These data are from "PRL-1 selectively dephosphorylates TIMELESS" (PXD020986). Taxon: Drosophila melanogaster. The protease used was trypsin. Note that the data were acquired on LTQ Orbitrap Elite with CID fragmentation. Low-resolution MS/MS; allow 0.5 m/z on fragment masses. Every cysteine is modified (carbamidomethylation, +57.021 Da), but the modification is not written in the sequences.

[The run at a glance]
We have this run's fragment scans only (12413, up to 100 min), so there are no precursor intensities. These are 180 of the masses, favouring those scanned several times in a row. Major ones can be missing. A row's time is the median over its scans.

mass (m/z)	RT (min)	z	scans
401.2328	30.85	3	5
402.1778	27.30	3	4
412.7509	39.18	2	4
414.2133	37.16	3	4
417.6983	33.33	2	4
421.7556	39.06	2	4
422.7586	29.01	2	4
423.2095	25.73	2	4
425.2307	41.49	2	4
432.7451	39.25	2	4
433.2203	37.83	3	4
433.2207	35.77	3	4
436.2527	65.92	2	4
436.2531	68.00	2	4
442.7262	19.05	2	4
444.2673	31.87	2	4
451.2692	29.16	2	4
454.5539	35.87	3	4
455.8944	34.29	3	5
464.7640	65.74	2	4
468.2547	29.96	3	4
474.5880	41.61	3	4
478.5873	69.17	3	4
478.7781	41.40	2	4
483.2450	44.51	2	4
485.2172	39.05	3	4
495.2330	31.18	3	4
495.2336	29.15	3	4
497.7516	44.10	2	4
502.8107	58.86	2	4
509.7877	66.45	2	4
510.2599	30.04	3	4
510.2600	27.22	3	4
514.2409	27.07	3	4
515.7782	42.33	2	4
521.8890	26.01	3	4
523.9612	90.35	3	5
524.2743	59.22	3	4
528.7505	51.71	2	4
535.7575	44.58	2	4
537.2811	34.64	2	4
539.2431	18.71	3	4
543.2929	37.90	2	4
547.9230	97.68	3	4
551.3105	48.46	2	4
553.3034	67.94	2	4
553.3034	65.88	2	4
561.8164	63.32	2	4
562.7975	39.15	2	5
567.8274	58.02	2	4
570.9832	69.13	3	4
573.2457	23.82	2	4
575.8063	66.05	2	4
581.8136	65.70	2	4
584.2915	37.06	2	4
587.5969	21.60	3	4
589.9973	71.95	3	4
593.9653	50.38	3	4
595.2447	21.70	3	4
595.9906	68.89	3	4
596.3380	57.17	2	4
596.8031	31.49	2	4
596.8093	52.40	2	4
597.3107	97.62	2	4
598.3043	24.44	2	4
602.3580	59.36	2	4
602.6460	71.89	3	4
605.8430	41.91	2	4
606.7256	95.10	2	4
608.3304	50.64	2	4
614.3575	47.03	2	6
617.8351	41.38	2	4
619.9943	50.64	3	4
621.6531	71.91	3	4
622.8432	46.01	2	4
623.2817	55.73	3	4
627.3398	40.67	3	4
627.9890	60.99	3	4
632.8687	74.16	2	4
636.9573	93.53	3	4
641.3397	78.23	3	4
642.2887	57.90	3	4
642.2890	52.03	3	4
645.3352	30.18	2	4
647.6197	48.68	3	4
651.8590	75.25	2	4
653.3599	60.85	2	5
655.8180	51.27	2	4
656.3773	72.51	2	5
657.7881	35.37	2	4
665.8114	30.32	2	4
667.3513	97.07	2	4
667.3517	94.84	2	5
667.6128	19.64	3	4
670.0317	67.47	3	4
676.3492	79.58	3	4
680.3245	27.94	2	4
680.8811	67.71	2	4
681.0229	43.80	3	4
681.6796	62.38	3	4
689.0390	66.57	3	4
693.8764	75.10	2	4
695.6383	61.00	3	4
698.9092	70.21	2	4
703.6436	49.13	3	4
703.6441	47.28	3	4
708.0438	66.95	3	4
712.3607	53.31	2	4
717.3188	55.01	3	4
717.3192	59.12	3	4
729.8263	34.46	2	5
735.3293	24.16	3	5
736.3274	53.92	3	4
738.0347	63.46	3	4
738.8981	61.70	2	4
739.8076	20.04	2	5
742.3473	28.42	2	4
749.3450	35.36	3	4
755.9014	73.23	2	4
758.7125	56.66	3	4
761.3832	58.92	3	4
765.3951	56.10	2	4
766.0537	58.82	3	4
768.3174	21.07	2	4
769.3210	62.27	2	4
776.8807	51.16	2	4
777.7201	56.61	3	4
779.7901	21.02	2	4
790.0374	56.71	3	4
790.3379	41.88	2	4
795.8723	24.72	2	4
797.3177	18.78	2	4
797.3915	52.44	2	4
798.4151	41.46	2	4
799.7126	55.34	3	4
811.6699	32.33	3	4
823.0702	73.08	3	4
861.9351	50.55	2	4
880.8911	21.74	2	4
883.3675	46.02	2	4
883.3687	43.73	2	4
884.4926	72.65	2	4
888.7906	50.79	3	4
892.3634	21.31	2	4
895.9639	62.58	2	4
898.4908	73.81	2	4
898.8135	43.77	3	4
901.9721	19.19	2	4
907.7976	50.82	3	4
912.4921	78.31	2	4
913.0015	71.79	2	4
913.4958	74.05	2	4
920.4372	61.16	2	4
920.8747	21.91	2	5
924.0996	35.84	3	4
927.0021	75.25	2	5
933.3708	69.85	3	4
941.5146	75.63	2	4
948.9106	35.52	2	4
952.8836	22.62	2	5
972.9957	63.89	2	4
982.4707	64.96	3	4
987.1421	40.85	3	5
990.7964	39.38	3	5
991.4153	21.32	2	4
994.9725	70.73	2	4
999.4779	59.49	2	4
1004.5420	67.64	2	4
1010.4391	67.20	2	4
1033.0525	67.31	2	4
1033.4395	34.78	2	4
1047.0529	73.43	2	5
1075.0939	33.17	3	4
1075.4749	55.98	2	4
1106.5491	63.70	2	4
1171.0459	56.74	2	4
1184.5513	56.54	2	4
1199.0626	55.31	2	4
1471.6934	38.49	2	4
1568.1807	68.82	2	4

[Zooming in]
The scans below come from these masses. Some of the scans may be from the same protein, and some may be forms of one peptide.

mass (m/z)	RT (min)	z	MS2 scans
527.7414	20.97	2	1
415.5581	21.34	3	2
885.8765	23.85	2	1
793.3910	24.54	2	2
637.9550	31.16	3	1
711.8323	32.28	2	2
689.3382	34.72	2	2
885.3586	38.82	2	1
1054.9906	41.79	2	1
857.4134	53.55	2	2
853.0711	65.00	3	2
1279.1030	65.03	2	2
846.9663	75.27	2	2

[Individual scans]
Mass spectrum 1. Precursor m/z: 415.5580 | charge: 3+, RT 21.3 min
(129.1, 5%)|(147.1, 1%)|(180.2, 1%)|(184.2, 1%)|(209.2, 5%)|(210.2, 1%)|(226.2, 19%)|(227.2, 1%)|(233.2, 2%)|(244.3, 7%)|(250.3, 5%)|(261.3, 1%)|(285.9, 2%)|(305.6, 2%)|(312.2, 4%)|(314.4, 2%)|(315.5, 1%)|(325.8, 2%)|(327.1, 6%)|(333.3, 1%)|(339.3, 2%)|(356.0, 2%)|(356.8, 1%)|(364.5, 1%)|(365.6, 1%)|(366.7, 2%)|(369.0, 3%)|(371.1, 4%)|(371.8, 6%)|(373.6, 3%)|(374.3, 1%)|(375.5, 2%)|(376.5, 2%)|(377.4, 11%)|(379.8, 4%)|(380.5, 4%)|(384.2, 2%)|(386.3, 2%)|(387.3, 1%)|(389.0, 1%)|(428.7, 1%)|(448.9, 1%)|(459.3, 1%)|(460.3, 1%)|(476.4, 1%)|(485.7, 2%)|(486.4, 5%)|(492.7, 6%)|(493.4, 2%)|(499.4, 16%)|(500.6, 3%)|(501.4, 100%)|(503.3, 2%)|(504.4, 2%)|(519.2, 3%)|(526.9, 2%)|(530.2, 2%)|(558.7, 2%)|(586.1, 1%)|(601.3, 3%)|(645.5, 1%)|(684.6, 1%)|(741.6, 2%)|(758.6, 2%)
Possible sequences: {"DKPYNKPSAPK": "very high, 99%"}
Source protein: Something that sticks like glue, isoform A (snama, Q9XZ21)
Assigned peaks: 226.2 = b2-H2O or y2-H2O; 250.3 = y5(2+); 314.4 = y6(2+); 377.4 = y10(3+); 384.2 = y4-H2O; 486.4 = b4-H2O; 499.4 = y5; 501.4 = y9(2+) or b9(2+)

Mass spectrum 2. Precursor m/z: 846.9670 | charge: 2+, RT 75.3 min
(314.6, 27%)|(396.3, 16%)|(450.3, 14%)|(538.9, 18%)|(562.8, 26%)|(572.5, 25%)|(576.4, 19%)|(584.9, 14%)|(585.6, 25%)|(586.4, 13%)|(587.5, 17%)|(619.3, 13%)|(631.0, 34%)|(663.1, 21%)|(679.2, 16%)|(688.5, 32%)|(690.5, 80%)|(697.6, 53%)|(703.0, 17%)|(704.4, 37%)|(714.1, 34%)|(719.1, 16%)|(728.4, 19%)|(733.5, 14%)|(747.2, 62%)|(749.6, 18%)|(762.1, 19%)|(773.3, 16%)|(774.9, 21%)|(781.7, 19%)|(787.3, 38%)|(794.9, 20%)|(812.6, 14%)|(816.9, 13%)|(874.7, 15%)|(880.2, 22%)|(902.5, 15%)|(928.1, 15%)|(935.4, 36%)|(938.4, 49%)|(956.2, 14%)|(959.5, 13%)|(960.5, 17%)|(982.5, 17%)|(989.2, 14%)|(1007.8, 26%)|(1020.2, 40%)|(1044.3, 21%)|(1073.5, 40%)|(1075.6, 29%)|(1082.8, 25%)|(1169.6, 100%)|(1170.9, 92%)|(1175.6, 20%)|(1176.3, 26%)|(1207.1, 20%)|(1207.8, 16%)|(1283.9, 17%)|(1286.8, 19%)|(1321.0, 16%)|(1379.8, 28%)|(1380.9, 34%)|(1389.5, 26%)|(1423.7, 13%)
Possible sequences: {"SLLPLPIGTLPSYQGH": "very low, 30%"}
Source protein: Something that sticks like glue, isoform A (snama, Q9XZ21), if the peptide is right
Assigned peaks: 585.6 = y11(2+); 688.5 = y6; 690.5 = y13(2+); 747.2 = y14(2+); 874.7 = b9-H2O; 902.5 = y8; 959.5 = y9; 1169.6 = y11; 1379.8 = y13

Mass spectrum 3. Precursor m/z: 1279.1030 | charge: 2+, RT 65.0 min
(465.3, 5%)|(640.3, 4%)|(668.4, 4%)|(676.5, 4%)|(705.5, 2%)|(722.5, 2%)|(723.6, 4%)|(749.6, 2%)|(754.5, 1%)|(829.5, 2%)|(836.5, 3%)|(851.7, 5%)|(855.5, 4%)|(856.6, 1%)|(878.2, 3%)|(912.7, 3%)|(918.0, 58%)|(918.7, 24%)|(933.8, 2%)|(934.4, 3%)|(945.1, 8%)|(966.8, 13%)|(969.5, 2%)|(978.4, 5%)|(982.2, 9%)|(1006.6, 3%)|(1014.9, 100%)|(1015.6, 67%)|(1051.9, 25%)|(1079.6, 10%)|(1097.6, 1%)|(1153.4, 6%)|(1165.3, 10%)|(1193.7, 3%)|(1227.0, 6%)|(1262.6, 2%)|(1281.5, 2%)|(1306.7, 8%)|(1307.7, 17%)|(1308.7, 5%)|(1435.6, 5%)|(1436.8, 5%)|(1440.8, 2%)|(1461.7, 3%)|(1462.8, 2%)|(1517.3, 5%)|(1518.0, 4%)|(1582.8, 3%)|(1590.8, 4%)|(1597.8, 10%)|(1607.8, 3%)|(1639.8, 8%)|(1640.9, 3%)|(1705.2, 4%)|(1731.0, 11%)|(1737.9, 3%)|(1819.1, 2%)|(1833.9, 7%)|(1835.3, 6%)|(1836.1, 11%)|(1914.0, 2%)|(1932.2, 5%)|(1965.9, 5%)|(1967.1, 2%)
Possible sequences: {"TEAVEPPPPGFEPLQLTDEDGYR": "high, 90%"}
Source protein: Something that sticks like glue, isoform A (snama, Q9XZ21)
Assigned peaks: 855.5 = y7; 856.6 = y7+i; 918.7 = b9; 1014.9 = y18(2+); 1306.7 = y11; 1435.6 = y12; 1461.7 = b14; 1462.8 = b14+i; 1582.8 = y13; 1639.8 = y14; 1640.9 = y14+i; 1833.9 = y16; 1914.0 = y17-NH3

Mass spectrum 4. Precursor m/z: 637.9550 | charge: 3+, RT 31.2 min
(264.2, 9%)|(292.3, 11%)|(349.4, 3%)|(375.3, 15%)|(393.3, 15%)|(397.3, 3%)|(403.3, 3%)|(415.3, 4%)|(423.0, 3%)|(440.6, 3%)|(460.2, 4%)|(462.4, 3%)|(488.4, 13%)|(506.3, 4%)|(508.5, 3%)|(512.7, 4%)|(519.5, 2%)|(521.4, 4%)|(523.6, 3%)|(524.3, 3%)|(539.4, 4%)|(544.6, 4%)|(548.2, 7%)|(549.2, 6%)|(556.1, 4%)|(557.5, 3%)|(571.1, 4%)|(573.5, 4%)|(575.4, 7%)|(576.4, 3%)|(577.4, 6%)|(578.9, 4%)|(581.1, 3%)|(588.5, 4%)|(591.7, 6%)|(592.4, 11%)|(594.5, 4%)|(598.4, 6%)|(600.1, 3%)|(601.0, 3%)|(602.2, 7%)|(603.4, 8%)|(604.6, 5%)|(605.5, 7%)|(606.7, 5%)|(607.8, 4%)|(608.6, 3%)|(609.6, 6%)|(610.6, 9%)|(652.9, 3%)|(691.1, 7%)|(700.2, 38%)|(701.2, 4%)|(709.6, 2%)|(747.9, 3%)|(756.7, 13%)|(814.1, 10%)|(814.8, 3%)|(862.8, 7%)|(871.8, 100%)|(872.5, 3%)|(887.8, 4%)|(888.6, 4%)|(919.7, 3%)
Possible sequences: {"AVDDLDTSNESAHPSPEK": "high, 85%"}
Source protein: Protein shuttle craft (stc, P40798)
Assigned peaks: 460.2 = y4; 700.2 = y13(2+); 756.7 = y14(2+); 814.1 = y15(2+); 871.8 = y16(2+)

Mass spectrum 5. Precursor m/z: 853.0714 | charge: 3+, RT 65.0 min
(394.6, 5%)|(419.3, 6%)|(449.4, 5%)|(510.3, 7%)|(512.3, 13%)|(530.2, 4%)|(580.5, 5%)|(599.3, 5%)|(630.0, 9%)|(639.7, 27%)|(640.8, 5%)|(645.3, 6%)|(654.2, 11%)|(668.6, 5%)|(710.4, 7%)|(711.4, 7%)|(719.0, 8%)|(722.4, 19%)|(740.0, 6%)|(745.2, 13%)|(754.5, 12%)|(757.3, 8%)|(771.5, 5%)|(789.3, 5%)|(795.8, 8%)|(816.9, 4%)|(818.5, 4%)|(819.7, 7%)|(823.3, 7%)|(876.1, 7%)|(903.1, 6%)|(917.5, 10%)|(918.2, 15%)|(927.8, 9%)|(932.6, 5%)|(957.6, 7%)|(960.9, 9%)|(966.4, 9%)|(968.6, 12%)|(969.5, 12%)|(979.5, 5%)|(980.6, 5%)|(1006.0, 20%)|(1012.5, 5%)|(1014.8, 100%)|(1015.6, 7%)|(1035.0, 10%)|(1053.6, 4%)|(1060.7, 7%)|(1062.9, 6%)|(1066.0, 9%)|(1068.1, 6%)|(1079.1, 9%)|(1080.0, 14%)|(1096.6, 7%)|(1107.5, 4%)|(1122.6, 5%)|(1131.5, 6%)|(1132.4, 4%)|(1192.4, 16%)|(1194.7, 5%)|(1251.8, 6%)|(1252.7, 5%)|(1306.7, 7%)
Possible sequences: {"TEAVEPPPPGFEPLQLTDEDGYR": "very high, 99%"}
Source protein: Something that sticks like glue, isoform A (snama, Q9XZ21)
Assigned peaks: 510.3 = y4; 512.3 = b5-H2O; 654.2 = y11(2+); 754.5 = y6; 795.8 = b15(2+); 917.5 = y16(2+); 966.4 = y17(2+); 968.6 = y8; 1014.8 = y18(2+); 1079.1 = y19(2+); 1096.6 = y9; 1122.6 = b11; 1192.4 = b22(2+); 1251.8 = b12; 1252.7 = b12+i; 1306.7 = y11

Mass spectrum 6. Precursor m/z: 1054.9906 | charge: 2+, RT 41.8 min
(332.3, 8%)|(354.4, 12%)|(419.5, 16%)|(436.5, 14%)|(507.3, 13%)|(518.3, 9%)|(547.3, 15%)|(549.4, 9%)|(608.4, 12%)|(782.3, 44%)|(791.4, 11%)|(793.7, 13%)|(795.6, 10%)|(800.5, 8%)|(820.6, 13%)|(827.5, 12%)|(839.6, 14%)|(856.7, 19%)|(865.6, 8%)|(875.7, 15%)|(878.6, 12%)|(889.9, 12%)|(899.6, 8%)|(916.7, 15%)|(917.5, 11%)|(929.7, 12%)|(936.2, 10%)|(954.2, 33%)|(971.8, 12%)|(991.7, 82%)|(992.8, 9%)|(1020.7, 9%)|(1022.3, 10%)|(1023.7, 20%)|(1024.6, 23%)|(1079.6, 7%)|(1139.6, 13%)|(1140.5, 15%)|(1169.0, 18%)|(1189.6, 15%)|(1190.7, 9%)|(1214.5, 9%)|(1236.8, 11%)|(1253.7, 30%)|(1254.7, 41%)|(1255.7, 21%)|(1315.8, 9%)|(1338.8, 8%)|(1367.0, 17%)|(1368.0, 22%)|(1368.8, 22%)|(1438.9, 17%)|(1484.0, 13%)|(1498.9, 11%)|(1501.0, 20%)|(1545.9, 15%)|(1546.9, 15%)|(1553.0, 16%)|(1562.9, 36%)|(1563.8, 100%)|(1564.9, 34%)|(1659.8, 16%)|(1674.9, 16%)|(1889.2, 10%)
Possible sequences: {"IM[Oxidation]ASQPVINDTEM[Oxidation]ETNVGK": "very high, 99%"}
Source protein: Something that sticks like glue, isoform A (snama, Q9XZ21)
Assigned peaks: 332.3 = b3; 419.5 = b4; 518.3 = y5; 547.3 = b5; 782.3 = y14(2+); 839.6 = b8-NH3; 856.7 = b8; 889.9 = y16(2+); 1024.6 = y9; 1139.6 = y10; 1253.7 = y11; 1315.8 = b12; 1367.0 = y12; 1545.9 = y14-NH3; 1546.9 = y14-NH3+i; 1562.9 = y14; 1563.8 = a14; 1674.9 = b15-H2O

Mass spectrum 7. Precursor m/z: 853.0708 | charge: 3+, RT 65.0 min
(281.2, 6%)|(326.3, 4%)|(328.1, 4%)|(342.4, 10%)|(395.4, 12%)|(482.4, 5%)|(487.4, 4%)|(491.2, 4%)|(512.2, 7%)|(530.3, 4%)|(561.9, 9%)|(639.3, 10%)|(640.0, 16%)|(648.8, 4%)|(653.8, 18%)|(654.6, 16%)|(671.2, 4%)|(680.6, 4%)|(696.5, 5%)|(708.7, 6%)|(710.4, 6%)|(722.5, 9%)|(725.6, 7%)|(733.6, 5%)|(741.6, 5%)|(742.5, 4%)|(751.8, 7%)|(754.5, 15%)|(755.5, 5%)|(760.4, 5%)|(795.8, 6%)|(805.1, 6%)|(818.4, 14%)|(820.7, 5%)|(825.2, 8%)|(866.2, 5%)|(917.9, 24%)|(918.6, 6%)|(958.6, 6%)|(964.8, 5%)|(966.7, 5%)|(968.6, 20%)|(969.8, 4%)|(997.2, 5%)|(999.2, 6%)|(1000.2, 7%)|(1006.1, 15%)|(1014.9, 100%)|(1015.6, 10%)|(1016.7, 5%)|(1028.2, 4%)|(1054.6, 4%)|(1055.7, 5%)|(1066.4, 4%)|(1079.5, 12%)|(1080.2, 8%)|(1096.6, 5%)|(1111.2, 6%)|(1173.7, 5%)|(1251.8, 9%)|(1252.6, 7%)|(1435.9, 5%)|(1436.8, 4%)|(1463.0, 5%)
Same neutral mass as scan 3, in a different charge state and at about the same time. The peaks in common include scan 3's b9, y12 and y18(2+).
Possible sequences: {"TEAVEPPPPGFEPLQLTDEDGYR": "high, 90%"}
Source protein: Something that sticks like glue, isoform A (snama, Q9XZ21)
Assigned peaks: 395.4 = y3; 530.3 = b5; 561.9 = b11(2+); 639.3 = y5; 653.8 = y11(2+); 722.5 = b14-H2O(2+); 754.5 = y6; 755.5 = y6+i; 820.7 = y14(2+); 917.9 = y16(2+); 918.6 = b9; 968.6 = y8; 1014.9 = y18(2+); 1015.6 = b19-H2O(2+); 1096.6 = y9; 1251.8 = b12; 1435.9 = y12; 1436.8 = y12+i

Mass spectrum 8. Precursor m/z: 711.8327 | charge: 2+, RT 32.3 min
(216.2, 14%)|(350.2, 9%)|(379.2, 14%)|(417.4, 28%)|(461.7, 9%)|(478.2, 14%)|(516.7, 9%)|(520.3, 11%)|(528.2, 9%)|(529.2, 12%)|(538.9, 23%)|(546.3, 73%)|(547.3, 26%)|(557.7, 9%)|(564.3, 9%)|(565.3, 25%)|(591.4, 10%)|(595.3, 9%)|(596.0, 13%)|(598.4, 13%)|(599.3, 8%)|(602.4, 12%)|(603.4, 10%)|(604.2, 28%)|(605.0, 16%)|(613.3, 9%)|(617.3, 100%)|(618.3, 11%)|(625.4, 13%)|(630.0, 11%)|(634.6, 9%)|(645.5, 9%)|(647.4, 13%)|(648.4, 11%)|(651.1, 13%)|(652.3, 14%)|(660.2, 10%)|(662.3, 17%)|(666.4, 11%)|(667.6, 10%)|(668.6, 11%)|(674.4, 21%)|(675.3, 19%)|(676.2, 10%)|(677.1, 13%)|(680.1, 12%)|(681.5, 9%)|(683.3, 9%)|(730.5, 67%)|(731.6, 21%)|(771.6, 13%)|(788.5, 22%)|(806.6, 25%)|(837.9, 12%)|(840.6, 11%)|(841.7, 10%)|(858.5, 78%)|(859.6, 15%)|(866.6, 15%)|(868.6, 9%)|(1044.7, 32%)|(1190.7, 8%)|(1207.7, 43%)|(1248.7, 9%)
Possible sequences: {"MASTSSSQPEKNR": "high, 95%"}
Source protein: Cadherin-86C (Cad86C, Q9VGW1)
Assigned peaks: 417.4 = y3; 478.2 = b5; 546.3 = y4; 547.3 = y4+i; 565.3 = b6; 652.3 = b7; 858.5 = y7; 859.6 = y7+i; 1248.7 = b12

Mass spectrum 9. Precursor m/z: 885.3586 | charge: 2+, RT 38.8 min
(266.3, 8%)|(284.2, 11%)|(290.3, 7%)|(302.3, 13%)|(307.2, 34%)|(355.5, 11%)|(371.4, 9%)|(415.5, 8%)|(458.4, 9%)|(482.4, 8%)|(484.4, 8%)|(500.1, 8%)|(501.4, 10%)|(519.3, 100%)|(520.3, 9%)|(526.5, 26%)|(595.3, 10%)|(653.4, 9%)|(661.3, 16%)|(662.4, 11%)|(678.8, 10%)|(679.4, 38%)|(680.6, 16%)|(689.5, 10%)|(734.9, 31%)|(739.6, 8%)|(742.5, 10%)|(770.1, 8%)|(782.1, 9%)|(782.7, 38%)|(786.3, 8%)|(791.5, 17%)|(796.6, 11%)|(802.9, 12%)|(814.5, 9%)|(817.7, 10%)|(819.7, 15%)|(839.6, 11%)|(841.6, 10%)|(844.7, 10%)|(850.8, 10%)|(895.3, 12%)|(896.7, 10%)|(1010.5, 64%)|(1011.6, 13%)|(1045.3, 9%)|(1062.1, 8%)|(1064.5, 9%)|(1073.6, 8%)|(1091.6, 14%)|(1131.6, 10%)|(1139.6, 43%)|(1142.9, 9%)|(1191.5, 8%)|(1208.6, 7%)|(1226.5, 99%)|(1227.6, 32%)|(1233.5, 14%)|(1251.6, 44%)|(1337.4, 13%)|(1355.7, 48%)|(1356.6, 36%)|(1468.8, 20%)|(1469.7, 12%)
Possible sequences: {"TSLLESEDSECPDCK": "very high, 99%"}
Source protein: Something that sticks like glue, isoform A (snama, Q9XZ21)
Assigned peaks: 284.2 = b3-H2O; 290.3 = y2-NH3; 302.3 = b3; 307.2 = y2; 415.5 = b4; 501.4 = y4-H2O; 519.3 = y4; 520.3 = y4+i; 526.5 = b5-H2O; 661.3 = y5-H2O; 679.4 = y5; 680.6 = y5+i; 734.9 = y12(2+); 742.5 = b7-H2O; 1010.5 = y8; 1011.6 = y8+i; 1073.6 = b10-H2O; 1091.6 = b10; 1139.6 = y9; 1208.6 = y10-H2O; 1226.5 = y10; 1227.6 = y10+i; 1251.6 = b11; 1355.7 = y11; 1356.6 = y11+i; 1468.8 = y12; 1469.7 = y12+i

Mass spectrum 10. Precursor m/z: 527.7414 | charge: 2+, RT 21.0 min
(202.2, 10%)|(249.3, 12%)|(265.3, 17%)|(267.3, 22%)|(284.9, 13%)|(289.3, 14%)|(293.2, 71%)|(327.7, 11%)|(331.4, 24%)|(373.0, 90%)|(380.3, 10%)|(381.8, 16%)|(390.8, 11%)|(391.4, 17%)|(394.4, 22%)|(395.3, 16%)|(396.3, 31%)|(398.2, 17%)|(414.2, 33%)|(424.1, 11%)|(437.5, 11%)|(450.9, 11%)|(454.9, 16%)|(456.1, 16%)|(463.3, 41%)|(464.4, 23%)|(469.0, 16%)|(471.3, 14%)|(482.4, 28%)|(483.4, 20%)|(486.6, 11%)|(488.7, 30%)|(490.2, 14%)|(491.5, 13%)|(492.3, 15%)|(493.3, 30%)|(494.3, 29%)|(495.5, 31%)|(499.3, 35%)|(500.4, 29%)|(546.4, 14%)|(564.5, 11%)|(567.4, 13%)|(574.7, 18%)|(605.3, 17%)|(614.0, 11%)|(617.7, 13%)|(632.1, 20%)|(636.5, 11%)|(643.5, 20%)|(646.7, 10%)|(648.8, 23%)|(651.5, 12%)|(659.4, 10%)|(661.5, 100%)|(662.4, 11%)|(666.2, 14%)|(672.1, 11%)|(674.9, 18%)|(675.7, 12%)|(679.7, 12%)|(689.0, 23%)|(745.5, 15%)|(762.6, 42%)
Possible sequences: {"YETPASGSSR": "high, 90%"}
Source protein: LD23810p (CG9346, Q7K0X5)
Assigned peaks: 265.3 = a2; 293.2 = b2; 394.4 = b3; 463.3 = a4; 493.3 = y5; 564.5 = y6; 661.5 = y7; 662.4 = y7+i; 762.6 = y8

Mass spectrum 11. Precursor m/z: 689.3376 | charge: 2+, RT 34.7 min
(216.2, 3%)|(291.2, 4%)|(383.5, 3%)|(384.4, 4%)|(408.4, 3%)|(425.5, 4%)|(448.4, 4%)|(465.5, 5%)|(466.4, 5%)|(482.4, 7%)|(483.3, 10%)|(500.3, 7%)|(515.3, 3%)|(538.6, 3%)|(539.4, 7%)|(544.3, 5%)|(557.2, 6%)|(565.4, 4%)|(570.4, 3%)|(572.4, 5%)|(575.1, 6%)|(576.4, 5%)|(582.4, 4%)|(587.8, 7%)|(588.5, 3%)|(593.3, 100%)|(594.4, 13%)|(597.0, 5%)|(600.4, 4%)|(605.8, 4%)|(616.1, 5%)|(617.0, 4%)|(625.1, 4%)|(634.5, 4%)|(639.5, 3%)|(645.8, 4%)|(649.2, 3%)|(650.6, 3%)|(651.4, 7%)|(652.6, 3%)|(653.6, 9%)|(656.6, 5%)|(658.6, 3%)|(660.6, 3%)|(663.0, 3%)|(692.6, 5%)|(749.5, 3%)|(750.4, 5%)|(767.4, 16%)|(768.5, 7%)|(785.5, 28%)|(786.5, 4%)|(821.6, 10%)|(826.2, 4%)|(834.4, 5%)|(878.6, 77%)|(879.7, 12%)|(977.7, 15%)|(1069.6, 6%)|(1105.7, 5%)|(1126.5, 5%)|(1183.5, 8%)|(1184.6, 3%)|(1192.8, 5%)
Possible sequences: {"GQSQVGEVPASYR": "very high, 99%"}
Source protein: Something that sticks like glue, isoform A (snama, Q9XZ21)
Assigned peaks: 384.4 = b4-NH3; 408.4 = y3-NH3; 425.5 = y3; 482.4 = b5-H2O; 483.3 = b5-NH3; 500.3 = b5; 539.4 = b6-H2O; 557.2 = b6; 576.4 = y5-NH3; 593.3 = y5; 594.4 = y5+i; 692.6 = y6; 767.4 = b8-H2O; 785.5 = b8; 786.5 = b8+i; 821.6 = y7; 878.6 = y8; 879.7 = y8+i; 977.7 = y9; 1105.7 = y10; 1192.8 = y11

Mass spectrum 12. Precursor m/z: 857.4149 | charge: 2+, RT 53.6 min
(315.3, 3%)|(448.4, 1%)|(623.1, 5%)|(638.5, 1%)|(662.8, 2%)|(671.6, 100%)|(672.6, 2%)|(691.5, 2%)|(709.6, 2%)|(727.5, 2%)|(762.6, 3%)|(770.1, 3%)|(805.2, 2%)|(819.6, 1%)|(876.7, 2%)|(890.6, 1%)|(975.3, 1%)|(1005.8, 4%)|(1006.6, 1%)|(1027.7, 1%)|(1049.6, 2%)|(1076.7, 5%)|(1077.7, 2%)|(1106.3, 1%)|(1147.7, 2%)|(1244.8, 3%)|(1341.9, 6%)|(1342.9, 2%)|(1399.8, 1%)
Possible sequences: {"GWEPPAAENAFSAAPAK": "very high, 99%"}
Source protein: Something that sticks like glue, isoform A (snama, Q9XZ21)
Assigned peaks: 315.3 = y3; 623.1 = y13(2+); 671.6 = y14(2+); 762.6 = y8; 1076.7 = y11; 1077.7 = y11+i; 1147.7 = y12; 1244.8 = y13; 1341.9 = y14; 1342.9 = y14+i; 1399.8 = b14

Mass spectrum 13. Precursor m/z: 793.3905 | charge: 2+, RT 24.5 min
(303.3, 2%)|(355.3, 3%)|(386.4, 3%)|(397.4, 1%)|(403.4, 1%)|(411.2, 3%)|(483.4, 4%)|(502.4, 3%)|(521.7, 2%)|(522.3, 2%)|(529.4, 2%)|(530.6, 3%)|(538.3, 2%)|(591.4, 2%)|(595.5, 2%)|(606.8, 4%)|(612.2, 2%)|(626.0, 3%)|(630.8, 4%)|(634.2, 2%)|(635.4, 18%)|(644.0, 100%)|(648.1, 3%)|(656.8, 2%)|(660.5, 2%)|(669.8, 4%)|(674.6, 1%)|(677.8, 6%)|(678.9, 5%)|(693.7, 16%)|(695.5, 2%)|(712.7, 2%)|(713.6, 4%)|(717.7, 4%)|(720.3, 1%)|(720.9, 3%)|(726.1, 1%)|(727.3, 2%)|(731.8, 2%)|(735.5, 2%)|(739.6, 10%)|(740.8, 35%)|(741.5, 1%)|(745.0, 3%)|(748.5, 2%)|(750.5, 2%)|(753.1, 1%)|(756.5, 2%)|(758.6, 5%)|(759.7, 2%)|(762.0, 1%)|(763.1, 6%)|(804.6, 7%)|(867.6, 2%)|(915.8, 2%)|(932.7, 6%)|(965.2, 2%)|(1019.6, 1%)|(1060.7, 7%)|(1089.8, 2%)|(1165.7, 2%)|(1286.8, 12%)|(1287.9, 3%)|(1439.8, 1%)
Possible sequences: {"EAVPEQQSSQVQQK": "very high, 99%"}
Source protein: Protein cup (cup, Q9VMA3)
Assigned peaks: 386.4 = y3-NH3; 403.4 = y3; 502.4 = y4; 644.0 = y11(2+); 693.7 = y12(2+); 717.7 = y6; 804.6 = y7; 932.7 = y8; 1060.7 = y9; 1165.7 = b11-H2O; 1286.8 = y11; 1287.9 = y11+i

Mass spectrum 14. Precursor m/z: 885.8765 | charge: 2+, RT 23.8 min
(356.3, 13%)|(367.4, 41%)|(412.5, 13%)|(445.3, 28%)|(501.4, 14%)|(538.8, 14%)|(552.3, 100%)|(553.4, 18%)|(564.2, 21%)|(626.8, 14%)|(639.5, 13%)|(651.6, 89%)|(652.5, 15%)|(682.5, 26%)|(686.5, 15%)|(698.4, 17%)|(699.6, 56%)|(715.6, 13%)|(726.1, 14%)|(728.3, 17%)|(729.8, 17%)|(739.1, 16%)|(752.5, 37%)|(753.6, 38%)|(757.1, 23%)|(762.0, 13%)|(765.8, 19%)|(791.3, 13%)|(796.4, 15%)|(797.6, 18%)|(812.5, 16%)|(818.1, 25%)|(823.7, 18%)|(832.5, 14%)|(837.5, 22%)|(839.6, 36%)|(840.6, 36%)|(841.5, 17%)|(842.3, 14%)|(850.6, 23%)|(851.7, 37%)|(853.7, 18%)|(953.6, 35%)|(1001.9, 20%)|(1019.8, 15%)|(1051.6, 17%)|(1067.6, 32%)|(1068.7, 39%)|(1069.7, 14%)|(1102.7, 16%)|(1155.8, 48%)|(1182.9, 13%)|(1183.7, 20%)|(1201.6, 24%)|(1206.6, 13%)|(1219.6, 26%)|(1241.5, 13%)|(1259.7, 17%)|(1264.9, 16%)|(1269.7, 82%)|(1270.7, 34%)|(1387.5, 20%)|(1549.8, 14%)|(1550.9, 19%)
Possible sequences: {"DGSGGQNSN[Deamidated]NSTVGGAYGK": "high, 90%"}
Source protein: Heterogeneous nuclear ribonucleoprotein 27C (Hrb27C, P48809)
Assigned peaks: 356.3 = b5-H2O; 367.4 = y3; 552.3 = y6; 553.4 = y6+i; 651.6 = y7; 652.5 = y7+i; 686.5 = b8-NH3; 699.6 = y14(2+); 752.5 = y8; 839.6 = y9; 953.6 = y10; 1051.6 = y11-NH3; 1068.7 = y11; 1069.7 = y11+i; 1102.7 = b12-H2O; 1155.8 = y12; 1201.6 = b13-H2O; 1219.6 = b13; 1259.7 = b14-NH3; 1269.7 = y13; 1270.7 = y13+i; 1549.8 = b17-H2O

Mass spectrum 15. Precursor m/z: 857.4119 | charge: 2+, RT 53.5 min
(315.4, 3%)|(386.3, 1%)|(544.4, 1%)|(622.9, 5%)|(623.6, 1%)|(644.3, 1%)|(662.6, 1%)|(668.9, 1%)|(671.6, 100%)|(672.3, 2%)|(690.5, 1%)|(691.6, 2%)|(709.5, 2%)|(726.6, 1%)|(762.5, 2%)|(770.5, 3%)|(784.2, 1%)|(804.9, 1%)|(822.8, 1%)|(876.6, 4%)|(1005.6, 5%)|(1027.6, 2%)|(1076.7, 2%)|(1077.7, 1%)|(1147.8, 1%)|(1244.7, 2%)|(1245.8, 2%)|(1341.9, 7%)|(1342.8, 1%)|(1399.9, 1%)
Same precursor as scan 12 and at about the same time. The peaks in common include that scan's y3, y11, y13, y13(2+), y14 and y14(2+).
Possible sequences: {"GWEPPAAENAFSAAPAK": "very high, 99%"}
Source protein: Something that sticks like glue, isoform A (snama, Q9XZ21)
Assigned peaks: 315.4 = y3; 622.9 = y13(2+); 671.6 = y14(2+); 876.6 = y9; 1076.7 = y11; 1077.7 = y11+i; 1244.7 = y13; 1245.8 = y13+i; 1341.9 = y14; 1342.8 = y14+i

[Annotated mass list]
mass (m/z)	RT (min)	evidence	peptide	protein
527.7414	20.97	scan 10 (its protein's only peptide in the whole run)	YETPASGSSR	LD23810p (Q7K0X5) (rests on one peptide)
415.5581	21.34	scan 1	DKPYNKPSAPK	snama
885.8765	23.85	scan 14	DGSGGQNSN[Deamidated]NSTVGGAYGK	Hrb27C
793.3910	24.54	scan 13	EAVPEQQSSQVQQK	cup
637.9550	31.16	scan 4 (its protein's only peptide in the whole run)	AVDDLDTSNESAHPSPEK	stc (rests on one peptide)
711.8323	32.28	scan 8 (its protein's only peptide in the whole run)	MASTSSSQPEKNR	Cad86C (rests on one peptide)
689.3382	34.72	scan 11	GQSQVGEVPASYR	snama
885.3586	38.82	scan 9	TSLLESEDSECPDCK	snama
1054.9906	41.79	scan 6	IM[Oxidation]ASQPVINDTEM[Oxidation]ETNVGK	snama
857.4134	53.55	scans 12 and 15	GWEPPAAENAFSAAPAK	snama
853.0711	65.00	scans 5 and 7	TEAVEPPPPGFEPLQLTDEDGYR	snama
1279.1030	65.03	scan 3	TEAVEPPPPGFEPLQLTDEDGYR	snama
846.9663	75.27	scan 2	SLLPLPIGTLPSYQGH (only a guess)	snama, if the peptide is right

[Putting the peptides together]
- Scans 1, 3, 5, 6, 7, 9, 11, 12 and 15: 6 peptides of Something that sticks like glue, isoform A (snama, Q9XZ21). These scans cover residues 84-100, 140-152, 244-258, 661-694 and 787-805 of its 1231 residues. Scan 2 may belong here too.